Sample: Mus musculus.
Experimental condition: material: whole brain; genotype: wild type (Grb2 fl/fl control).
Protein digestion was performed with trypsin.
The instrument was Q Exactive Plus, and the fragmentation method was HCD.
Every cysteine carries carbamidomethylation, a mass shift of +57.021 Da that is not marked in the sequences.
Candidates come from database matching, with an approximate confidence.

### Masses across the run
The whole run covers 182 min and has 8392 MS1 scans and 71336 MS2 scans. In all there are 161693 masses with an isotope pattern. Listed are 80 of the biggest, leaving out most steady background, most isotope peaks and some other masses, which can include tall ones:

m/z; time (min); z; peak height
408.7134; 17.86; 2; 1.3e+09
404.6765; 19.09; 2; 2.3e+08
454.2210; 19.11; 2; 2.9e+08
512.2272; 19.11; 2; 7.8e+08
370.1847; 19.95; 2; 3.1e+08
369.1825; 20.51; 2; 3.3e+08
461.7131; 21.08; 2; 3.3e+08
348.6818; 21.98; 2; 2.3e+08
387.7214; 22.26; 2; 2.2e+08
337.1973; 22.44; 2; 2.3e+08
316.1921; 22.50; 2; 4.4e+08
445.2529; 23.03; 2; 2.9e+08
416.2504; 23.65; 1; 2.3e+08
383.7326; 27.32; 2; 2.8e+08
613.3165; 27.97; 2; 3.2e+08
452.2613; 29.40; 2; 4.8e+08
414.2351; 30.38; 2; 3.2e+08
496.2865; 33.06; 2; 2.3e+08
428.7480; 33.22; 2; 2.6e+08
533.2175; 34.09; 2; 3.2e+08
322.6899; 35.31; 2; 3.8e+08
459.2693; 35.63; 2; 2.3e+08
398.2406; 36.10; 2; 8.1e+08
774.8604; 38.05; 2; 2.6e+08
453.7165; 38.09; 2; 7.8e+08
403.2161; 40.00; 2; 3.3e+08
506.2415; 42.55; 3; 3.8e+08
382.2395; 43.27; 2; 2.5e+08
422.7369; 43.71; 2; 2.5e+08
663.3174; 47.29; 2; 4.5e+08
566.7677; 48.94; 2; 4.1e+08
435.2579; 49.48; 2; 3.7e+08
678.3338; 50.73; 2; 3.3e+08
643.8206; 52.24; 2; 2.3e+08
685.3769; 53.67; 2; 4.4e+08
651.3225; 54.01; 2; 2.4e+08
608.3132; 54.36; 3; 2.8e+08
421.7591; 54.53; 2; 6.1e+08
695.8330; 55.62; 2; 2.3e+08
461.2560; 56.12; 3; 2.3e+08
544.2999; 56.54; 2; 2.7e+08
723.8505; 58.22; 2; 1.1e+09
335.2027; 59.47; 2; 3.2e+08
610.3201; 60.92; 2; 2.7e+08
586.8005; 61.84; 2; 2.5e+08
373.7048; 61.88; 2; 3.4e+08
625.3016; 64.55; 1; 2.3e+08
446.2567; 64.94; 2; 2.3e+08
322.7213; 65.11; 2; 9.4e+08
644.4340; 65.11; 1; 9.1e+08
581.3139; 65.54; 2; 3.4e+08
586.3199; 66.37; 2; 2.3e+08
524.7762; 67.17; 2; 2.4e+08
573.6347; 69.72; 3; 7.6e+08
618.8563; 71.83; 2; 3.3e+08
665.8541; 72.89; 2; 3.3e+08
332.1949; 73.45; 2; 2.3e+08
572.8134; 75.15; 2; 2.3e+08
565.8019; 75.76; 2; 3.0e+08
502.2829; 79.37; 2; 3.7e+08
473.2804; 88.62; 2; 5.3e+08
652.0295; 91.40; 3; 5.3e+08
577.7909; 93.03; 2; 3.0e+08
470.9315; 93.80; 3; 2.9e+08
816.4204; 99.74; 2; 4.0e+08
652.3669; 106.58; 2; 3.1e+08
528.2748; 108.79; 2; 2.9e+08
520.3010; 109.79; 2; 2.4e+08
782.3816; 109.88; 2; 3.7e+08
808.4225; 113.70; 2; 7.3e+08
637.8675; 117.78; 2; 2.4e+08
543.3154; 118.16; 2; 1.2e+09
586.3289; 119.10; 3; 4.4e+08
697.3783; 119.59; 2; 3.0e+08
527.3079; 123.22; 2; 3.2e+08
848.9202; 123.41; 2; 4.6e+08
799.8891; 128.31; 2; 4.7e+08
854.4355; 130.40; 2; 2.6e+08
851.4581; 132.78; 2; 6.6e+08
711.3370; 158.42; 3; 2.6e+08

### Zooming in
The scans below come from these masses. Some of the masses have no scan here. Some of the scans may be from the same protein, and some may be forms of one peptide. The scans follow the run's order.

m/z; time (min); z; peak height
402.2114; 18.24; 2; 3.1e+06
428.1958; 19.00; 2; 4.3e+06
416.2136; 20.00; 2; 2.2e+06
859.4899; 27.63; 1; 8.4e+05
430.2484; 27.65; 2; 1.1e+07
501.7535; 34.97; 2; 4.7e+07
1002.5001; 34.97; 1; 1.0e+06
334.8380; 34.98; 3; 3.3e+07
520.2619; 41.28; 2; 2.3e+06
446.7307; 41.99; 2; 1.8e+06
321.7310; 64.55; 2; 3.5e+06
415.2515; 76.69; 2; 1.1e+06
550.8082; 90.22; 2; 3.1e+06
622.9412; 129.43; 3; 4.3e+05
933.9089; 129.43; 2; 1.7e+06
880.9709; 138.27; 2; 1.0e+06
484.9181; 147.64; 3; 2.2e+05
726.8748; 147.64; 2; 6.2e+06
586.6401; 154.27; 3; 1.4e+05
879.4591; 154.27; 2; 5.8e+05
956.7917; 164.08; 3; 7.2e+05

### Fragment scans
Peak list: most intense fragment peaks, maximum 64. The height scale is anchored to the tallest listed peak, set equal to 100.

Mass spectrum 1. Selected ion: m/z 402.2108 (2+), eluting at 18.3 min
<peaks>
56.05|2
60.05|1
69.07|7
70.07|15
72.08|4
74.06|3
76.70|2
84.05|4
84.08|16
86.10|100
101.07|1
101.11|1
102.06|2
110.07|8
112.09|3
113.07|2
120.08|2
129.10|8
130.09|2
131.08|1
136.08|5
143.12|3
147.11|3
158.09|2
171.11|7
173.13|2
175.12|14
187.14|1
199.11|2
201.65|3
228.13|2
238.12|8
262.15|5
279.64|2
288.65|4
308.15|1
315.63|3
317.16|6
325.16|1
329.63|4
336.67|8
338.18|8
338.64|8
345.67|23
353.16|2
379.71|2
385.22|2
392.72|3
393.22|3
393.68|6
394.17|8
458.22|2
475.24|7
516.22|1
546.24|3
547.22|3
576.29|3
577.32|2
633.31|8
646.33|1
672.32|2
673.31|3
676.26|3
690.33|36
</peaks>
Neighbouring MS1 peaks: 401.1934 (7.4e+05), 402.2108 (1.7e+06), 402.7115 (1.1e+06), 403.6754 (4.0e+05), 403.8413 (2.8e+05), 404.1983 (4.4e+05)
Interpreted peaks: 175.12 y1, 338.18 y2, 475.24 y3, 576.29 y4, 288.65 y4(2+), 633.31 y5, 317.16 y5(2+), 690.33 y6, 345.67 y6(2+), 171.11 b2, 228.13 b3, 158.09 y1-17, 458.22 y3-17, 279.64 y4-18(2+), 308.15 y5-18(2+), 672.32 y6-18, 673.31 y6-17, 336.67 y6-18(2+), 143.12 a2, 353.16 internal-GGTH, 74.06 Imm-T, 86.10 Imm-L/I, 110.07 Imm-H, 112.09 Imm-R-17, 136.08 Imm-Y
Putative IDs:
1. IGGTHYR (99%)

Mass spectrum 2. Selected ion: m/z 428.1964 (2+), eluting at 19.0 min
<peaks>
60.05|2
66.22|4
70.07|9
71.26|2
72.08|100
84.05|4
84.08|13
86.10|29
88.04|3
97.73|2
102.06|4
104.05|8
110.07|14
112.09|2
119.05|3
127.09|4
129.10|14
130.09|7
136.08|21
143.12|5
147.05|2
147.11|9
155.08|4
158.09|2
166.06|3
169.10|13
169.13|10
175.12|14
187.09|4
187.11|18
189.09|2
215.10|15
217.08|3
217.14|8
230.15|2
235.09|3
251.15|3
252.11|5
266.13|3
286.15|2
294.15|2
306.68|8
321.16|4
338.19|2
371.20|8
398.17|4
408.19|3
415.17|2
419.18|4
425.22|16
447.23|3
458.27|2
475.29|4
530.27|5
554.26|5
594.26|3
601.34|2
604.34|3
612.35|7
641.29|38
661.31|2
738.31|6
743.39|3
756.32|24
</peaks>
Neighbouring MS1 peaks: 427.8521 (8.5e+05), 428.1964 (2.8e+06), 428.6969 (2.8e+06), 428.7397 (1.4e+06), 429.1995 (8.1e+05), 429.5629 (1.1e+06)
Interpreted peaks: 175.12 y1, 338.19 y2, 425.22 y3, 554.26 y4, 641.29 y5, 756.32 y6, 215.10 b2, 158.09 y1-17, 321.16 y2-17, 408.19 y3-17, 738.31 y6-18, 187.11 a2, 189.09 internal-SE-28, 217.08 internal-SE, 60.05 Imm-S, 72.08 Imm-V, 84.05 Imm-E-18, 88.04 Imm-D, 102.06 Imm-E, 112.09 Imm-R-17, 136.08 Imm-Y
Putative IDs:
1. VDSESYR (99%)

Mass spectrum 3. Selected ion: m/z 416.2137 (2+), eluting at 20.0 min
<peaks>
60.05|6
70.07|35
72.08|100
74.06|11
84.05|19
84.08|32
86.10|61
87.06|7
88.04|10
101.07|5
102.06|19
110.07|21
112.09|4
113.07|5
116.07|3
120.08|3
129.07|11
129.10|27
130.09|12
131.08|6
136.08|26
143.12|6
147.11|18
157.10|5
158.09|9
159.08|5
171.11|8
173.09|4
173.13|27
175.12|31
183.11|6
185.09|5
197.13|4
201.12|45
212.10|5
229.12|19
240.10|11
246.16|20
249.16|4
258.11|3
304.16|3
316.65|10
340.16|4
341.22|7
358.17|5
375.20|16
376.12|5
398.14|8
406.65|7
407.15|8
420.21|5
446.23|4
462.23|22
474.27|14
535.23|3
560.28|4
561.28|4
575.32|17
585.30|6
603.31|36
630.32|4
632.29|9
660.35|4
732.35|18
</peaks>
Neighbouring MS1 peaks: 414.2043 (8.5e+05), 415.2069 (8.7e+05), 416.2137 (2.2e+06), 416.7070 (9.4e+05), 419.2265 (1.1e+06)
Interpreted peaks: 175.12 y1, 246.16 y2, 375.20 y3, 474.27 y4, 603.31 y5, 732.35 y6, 229.12 b2, 158.09 y1-17, 585.30 y5-18, 201.12 a2, 72.08 Imm-V, 84.05 Imm-E-18, 102.06 Imm-E, 112.09 Imm-R-17
Putative IDs:
1. VEEVEAR (99%)

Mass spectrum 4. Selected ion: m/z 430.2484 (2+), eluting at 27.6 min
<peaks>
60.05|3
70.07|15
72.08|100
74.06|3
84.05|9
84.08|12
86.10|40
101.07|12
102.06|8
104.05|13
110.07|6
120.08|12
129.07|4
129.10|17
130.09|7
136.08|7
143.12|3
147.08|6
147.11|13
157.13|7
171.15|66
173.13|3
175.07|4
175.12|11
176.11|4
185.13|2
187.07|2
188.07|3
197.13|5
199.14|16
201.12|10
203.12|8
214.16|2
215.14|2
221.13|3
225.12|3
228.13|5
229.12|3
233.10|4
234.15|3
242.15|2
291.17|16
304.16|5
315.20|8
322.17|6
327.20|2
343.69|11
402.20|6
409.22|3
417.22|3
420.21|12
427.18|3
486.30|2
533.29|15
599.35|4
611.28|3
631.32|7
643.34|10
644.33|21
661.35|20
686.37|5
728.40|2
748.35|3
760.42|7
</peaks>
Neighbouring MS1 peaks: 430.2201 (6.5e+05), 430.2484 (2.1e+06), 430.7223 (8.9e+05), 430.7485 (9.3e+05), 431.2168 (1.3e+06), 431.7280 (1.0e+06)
Interpreted peaks: 147.11 y1, 234.15 y2, 291.17 y3, 420.21 y4, 533.29 y5, 661.35 y6, 760.42 y7, 199.14 b2, 327.20 b3, 129.10 y1-18, 130.09 y1-17, 402.20 y4-18, 643.34 y6-18, 644.33 y6-17, 322.17 y6-18(2+), 171.15 a2, 187.07 internal-EG, 214.16 internal-QL-28, 228.13 internal-VQ, 242.15 internal-QL, 60.05 Imm-S, 72.08 Imm-V, 84.05 Imm-E-18, 84.08 Imm-K-17, 86.10 Imm-L/I, 101.07 Imm-Q, 102.06 Imm-E
Putative IDs:
1. VVQLEGSK (99%)

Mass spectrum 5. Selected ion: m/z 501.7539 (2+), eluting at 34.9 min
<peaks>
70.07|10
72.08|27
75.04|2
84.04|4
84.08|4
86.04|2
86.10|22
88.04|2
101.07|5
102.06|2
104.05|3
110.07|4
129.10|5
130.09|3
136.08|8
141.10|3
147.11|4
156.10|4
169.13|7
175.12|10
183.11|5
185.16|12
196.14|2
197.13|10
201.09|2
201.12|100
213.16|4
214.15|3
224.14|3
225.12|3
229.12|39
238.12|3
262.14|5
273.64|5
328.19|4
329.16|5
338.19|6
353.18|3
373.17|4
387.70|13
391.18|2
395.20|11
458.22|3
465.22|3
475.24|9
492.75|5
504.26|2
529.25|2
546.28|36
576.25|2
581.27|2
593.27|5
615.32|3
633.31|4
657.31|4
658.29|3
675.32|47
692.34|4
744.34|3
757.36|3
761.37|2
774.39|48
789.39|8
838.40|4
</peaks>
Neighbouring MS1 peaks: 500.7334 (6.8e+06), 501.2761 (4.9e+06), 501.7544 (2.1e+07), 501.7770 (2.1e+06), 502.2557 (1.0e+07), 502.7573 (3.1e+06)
Interpreted peaks: 175.12 y1, 475.24 y3, 546.28 y4, 273.64 y4(2+), 675.32 y5, 774.39 y6, 387.70 y6(2+), 229.12 b2, 328.19 b3, 458.22 y3-17, 529.25 y4-17, 657.31 y5-18, 658.29 y5-17, 329.16 y5-18(2+), 757.36 y6-17, 88.04 a1, 201.12 a2, 492.75 parent-18(2+), 185.16 internal-IV-28, 201.09 internal-EA, 213.16 internal-IV, 72.08 Imm-V, 84.04 Imm-E-18, 86.10 Imm-L/I, 102.06 Imm-E, 110.07 Imm-H, 136.08 Imm-Y
Putative IDs:
1. DIVEAHYR (99%)

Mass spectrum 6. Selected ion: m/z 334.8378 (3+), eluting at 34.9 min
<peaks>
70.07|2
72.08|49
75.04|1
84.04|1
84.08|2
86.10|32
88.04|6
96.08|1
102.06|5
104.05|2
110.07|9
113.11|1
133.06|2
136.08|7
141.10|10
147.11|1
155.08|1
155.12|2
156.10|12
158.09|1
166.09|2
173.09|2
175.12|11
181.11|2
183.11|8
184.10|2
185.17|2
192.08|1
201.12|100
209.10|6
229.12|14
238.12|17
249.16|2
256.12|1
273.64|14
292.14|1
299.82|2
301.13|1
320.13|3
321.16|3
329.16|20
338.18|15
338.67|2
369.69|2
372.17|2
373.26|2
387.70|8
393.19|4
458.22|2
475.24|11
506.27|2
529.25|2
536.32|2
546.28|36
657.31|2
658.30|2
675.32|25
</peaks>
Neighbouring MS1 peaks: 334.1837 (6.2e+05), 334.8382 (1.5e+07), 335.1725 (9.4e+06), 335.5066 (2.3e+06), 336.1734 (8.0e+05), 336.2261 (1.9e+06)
The same neutral mass as scan 5, in a different charge state and at about the same time. Recurring here: that scan's b2, y1, y3, y4, y4(2+), y5 and y6(2+).
Interpreted peaks: 175.12 y1, 338.18 y2, 475.24 y3, 238.12 y3(2+), 546.28 y4, 273.64 y4(2+), 675.32 y5, 387.70 y6(2+), 229.12 b2, 158.09 y1-17, 321.16 y2-17, 458.22 y3-17, 529.25 y4-17, 657.31 y5-18, 658.30 y5-17, 88.04 a1, 201.12 a2, 329.16 parent-17(3+), 181.11 internal-AH-28, 209.10 internal-AH, 301.13 internal-HY, 372.17 internal-AHY, 72.08 Imm-V, 84.04 Imm-E-18, 86.10 Imm-L/I, 102.06 Imm-E, 110.07 Imm-H, 136.08 Imm-Y
Putative IDs:
1. DIVEAHYR (99%)

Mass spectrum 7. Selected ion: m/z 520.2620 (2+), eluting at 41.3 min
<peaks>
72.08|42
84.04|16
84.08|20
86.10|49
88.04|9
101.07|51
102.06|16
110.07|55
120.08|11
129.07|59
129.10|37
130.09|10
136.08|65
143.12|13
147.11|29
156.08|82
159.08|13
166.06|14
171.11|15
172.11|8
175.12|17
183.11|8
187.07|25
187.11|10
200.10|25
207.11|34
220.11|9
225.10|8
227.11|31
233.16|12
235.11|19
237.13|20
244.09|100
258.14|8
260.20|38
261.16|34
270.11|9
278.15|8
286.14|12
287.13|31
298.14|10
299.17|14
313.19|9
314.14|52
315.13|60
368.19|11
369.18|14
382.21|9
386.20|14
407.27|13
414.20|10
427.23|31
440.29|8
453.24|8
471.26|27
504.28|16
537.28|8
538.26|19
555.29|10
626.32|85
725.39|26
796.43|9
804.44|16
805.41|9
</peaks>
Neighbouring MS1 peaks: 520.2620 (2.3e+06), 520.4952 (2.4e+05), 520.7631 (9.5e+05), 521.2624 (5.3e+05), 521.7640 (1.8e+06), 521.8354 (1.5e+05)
Interpreted peaks: 156.08 y1, 227.11 y2, 314.14 y3, 427.23 y4, 555.29 y5, 626.32 y6, 725.39 y7, 796.43 y8, 129.07 b2, 244.09 b3, 315.13 b4, 414.20 b5, 537.28 y5-18, 538.26 y5-17, 101.07 a2, 287.13 a4, 386.20 a5, 143.12 internal-AV-28, 159.08 internal-SA, 171.11 internal-AV, 172.11 internal-AQ-28, 187.07 internal-AD, 200.10 internal-AQ, 286.14 internal-DAV, 299.17 internal-VAQ, 313.19 internal-AQI, 72.08 Imm-V, 84.04 Imm-Q-17, 86.10 Imm-L/I, 88.04 Imm-D, 110.07 Imm-H
Putative IDs:
1. GADAVAQISAH (99%)

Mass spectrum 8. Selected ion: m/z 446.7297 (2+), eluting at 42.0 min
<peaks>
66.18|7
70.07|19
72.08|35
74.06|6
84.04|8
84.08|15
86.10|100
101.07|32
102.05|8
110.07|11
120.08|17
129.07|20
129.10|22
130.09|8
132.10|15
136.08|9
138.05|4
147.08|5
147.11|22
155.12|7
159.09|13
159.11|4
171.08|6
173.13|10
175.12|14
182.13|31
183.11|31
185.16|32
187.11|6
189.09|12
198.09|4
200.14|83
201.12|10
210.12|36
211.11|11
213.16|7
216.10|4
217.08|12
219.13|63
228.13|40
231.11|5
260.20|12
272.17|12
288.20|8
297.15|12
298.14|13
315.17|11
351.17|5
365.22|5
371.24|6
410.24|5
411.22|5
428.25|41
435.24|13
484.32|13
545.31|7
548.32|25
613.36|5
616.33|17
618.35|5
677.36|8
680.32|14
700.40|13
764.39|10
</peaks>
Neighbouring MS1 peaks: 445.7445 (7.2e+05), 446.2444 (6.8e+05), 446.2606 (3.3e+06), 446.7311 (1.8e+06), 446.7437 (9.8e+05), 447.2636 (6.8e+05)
Interpreted peaks: 175.12 y1, 288.20 y2, 435.24 y3, 548.32 y4, 677.36 y5, 764.39 y6, 129.07 b2, 216.10 b3, 371.24 y3-64, 484.32 y4-64, 613.36 y5-64, 700.40 y6-64, 198.09 b3-18, 101.07 a2, 84.04 Imm-E-18, 86.10 Imm-L/I, 102.05 Imm-E
Putative IDs:
1. GASEIM(+15.99)LR (99%)

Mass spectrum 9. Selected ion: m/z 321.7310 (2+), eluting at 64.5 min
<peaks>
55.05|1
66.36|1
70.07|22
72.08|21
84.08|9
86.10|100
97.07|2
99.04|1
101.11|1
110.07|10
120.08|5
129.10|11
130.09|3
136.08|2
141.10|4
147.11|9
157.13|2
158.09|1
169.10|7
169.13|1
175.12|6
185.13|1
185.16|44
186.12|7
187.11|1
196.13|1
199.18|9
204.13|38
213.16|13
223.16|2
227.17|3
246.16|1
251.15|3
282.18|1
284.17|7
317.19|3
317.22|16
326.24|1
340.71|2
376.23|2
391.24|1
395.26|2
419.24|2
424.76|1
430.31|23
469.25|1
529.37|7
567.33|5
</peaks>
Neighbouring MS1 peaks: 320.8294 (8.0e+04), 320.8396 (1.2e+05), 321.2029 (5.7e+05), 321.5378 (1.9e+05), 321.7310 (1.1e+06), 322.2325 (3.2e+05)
Interpreted peaks: nothing assigned
Putative IDs: unassigned

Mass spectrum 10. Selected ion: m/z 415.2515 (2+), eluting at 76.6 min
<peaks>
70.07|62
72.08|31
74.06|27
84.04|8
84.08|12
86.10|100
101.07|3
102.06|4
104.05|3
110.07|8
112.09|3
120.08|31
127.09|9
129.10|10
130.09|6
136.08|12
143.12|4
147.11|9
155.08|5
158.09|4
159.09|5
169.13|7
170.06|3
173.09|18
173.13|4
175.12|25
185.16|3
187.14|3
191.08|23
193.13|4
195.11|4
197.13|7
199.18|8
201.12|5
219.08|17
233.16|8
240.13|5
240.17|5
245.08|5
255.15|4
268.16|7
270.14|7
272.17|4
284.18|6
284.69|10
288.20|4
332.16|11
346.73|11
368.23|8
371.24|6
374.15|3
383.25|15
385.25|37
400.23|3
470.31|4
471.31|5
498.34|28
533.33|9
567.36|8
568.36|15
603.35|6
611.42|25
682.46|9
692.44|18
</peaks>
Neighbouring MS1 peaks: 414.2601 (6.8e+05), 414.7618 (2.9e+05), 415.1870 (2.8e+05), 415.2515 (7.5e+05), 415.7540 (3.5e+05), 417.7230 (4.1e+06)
Interpreted peaks: 175.12 y1, 288.20 y2, 385.25 y3, 498.34 y4, 611.42 y5, 682.46 y6, 219.08 b2, 332.16 b3, 158.09 y1-17, 368.23 y3-17, 155.08 b2-64, 268.16 b3-64, 191.08 a2, 383.25 parent-64(2+), 70.07 Imm-P, 86.10 Imm-L/I, 104.05 Imm-M, 112.09 Imm-R-17
Putative IDs:
1. M(+15.99)ALLPLR (99%)

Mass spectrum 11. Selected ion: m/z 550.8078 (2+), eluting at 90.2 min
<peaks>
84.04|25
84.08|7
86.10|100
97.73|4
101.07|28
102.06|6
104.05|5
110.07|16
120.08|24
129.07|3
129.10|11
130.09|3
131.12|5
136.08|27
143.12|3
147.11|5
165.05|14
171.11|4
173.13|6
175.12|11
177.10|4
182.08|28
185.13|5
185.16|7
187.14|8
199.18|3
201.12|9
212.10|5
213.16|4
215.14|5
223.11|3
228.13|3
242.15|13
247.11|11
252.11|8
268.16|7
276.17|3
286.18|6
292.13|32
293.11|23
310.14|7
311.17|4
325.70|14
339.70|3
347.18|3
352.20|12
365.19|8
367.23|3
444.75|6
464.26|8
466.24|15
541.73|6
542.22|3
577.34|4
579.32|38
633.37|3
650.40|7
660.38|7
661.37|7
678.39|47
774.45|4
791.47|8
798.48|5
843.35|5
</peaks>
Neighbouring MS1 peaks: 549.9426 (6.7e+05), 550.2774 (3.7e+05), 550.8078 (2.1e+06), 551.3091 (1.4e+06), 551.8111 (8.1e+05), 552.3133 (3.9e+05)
Interpreted peaks: 182.08 y1, 310.14 y2, 215.14 b2, 352.20 b3, 466.24 b4, 579.32 b5, 678.39 b6, 339.70 b6(2+), 791.47 b7, 292.13 y2-18, 293.11 y2-17, 660.38 b6-18, 661.37 b6-17, 774.45 b7-17, 187.14 a2, 650.40 a6, 185.16 internal-LV-28, 213.16 internal-LV, 228.13 internal-NL, 242.15 internal-IQ, 252.11 internal-HN, 365.19 internal-LHN, 464.26 internal-HNLV, 84.04 Imm-Q-17, 86.10 Imm-L/I, 101.07 Imm-Q, 110.07 Imm-H, 136.08 Imm-Y
Putative IDs:
1. TLHNLVIQY (99%)

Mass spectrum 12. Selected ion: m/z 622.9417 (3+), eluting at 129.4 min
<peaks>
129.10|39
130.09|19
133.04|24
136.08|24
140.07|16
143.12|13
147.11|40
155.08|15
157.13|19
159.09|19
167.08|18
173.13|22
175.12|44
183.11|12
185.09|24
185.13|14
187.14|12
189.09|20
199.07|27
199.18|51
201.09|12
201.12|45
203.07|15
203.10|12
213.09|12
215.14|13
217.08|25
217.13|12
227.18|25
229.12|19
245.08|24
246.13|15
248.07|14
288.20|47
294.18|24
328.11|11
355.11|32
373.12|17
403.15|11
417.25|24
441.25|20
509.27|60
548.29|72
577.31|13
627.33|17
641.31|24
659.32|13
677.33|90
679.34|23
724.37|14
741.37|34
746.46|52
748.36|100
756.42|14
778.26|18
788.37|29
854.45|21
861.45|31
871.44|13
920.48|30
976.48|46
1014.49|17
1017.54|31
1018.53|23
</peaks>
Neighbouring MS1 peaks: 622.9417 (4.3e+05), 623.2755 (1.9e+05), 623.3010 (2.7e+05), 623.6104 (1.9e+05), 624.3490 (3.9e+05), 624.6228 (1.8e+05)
Interpreted peaks: 175.12 y1, 288.20 y2, 417.25 y3, 548.29 y4, 677.33 y5, 748.36 y6, 861.45 y7, 976.48 y8, 217.08 b2, 403.15 b4, 778.26 b7, 659.32 y5-18, 199.07 b2-18, 328.11 b3-18, 189.09 a2
Putative IDs:
1. DTEGMDEIDLAEMELR (99%)

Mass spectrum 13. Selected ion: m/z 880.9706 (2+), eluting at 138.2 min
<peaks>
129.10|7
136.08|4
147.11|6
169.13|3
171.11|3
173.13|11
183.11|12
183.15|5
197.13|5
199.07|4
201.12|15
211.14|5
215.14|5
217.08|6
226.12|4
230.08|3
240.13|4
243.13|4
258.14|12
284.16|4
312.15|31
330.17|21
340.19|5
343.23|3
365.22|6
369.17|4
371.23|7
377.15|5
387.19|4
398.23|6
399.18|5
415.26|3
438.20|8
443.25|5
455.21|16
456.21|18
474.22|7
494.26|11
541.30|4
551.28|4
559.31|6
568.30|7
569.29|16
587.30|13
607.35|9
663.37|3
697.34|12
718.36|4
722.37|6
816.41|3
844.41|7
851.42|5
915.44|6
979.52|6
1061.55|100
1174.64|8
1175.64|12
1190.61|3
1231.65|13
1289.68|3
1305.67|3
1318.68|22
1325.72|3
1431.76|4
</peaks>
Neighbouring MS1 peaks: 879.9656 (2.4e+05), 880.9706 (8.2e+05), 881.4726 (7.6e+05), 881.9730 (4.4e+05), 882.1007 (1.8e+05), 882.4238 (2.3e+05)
Interpreted peaks: 147.11 y1, 365.22 y3, 494.26 y4, 607.35 y5, 722.37 y6, 851.42 y7, 1061.55 y9, 1174.64 y10, 1231.65 y11, 1318.68 y12, 1431.76 y13, 201.12 b2, 330.17 b3, 443.25 b4, 587.30 b6, 129.10 y1-18, 183.11 b2-18, 312.15 b3-18, 569.29 b6-18, 173.13 a2, 559.31 a6, 171.11 internal-GI, 183.15 internal-IP-28, 199.07 internal-SE-18, 211.14 internal-IP, 215.14 internal-EI-28, 217.08 internal-SE, 240.13 internal-ISG-18, 243.13 internal-EI, 258.14 internal-ISG, 340.19 internal-PLE, 371.23 internal-ISGI, 387.19 internal-EISG, 455.21 internal-PLED, 568.30 internal-PLEDI, 697.34 internal-PLEDIE, 1175.64 y10 isotope
Putative IDs:
1. LSEISGIPLEDIEFAK (99%)

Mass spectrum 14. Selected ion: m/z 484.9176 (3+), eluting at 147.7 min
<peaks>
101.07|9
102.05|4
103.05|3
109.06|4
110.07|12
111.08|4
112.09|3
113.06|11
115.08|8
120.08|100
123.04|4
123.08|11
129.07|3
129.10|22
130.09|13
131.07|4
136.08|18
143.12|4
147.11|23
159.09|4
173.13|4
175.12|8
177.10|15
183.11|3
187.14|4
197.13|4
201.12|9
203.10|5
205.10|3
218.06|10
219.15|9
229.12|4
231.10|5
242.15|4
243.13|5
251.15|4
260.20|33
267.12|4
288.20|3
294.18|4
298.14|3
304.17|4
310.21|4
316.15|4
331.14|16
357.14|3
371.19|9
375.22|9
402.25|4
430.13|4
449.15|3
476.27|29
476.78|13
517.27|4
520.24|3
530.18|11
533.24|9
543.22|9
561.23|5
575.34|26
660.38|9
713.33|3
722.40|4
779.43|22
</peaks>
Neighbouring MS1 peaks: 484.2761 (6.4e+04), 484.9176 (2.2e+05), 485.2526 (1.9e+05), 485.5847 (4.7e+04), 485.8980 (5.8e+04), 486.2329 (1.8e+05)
Interpreted peaks: 147.11 y1, 260.20 y2, 375.22 y3, 476.27 y4, 575.34 y5, 722.40 y6, 779.43 y7, 231.10 b2, 561.23 b5, 129.10 y1-18, 130.09 y1-17, 430.13 b4-18, 543.22 b5-18, 713.33 b7-18, 203.10 a2, 533.24 a5, 173.13 internal-VT-28, 177.10 internal-GF-28, 183.11 internal-VT-18, 201.12 internal-VT, 205.10 internal-GF, 218.06 internal-CG, 229.12 internal-DL, 298.14 internal-VTD-18, 304.17 internal-GFV, 316.15 internal-VTD, 331.14 internal-CGL, 102.05 Imm-E, 120.08 Imm-F
Putative IDs:
1. TECGLLGFVTDLK (99%)

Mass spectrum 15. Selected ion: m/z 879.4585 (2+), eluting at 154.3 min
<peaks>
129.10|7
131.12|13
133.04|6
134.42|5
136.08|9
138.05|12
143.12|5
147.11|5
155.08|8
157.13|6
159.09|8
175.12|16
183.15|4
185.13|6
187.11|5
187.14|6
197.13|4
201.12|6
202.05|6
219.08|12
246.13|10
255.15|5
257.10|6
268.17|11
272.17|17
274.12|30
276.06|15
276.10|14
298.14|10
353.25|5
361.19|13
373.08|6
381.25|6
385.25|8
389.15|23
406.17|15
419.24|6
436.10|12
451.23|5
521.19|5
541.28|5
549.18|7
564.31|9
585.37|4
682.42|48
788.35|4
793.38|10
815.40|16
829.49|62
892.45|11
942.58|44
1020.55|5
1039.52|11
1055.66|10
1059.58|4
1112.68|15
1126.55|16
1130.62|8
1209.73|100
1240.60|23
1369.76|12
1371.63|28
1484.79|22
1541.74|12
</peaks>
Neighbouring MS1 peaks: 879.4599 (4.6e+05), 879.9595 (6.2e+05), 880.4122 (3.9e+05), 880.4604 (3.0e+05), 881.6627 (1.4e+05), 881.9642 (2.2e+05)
Interpreted peaks: 175.12 y1, 272.17 y2, 385.25 y3, 585.37 y5, 682.42 y6, 829.49 y7, 942.58 y8, 1055.66 y9, 1112.68 y10, 1209.73 y11, 1369.76 y12, 1484.79 y13, 274.12 b2, 389.15 b3, 549.18 b4, 255.15 y2-17, 246.13 a2, 521.19 a4, 155.08 internal-PG, 201.12 internal-SL, 268.17 internal-PGL, 276.06 internal-CD, 381.25 internal-PGLI, 436.10 internal-CDC, 133.04 Imm-C(cam)
Putative IDs:
1. LCDCPGLIFPSLLPR (99%)

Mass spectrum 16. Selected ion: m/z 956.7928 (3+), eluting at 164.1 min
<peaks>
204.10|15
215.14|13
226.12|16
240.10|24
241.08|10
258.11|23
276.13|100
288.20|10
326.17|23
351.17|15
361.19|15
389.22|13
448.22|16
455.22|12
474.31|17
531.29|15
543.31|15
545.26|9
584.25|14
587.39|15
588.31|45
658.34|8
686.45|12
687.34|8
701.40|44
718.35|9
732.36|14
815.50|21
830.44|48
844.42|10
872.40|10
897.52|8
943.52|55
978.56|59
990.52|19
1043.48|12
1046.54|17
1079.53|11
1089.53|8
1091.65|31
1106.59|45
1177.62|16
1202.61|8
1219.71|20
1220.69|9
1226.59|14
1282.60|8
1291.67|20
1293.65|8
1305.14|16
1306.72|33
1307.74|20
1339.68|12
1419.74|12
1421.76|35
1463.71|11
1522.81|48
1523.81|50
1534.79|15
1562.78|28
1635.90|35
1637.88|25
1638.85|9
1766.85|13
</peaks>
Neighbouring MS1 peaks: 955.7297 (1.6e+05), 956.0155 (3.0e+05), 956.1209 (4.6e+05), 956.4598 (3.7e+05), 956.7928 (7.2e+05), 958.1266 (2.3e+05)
Interpreted peaks: nothing assigned
Putative IDs: unknown

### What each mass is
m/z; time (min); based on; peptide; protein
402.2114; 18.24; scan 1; IGGTHYR; Atp2b4
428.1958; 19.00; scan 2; VDSESYR; Enoph1
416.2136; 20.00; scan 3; VEEVEAR; Prkaa2
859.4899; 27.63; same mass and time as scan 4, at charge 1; VVQLEGSK; Pgd
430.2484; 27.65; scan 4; VVQLEGSK; Pgd
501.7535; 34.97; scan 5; DIVEAHYR; Glul
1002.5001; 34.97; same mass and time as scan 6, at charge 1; DIVEAHYR; Glul
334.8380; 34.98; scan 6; DIVEAHYR; Glul
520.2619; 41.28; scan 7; GADAVAQISAH; Atp2b4
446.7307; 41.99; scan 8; GASEIM(+15.99)LR; Atp2b4
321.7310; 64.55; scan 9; unknown; -
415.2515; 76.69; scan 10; M(+15.99)ALLPLR; Arpc3
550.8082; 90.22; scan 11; TLHNLVIQY; Klc1 (or a close relative)
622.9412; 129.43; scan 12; DTEGMDEIDLAEMELR; Atp2b4
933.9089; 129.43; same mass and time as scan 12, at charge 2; DTEGMDEIDLAEMELR; Atp2b4
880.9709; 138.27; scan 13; LSEISGIPLEDIEFAK; Usp47
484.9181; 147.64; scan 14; TECGLLGFVTDLK; Atp2b4
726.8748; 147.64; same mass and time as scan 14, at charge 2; TECGLLGFVTDLK; Atp2b4
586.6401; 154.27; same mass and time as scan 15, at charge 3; LCDCPGLIFPSLLPR; Gnl1
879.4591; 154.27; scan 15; LCDCPGLIFPSLLPR; Gnl1
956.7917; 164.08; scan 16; unknown; -

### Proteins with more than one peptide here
- Scans 1, 7, 8, 12 and 14: 5 peptides of Plasma membrane calcium-transporting ATPase 4 (Atp2b4, Q6Q477). These scans cover residues 37-47, 483-489, 536-548, 593-600 and 1073-1088 of its 1205 residues.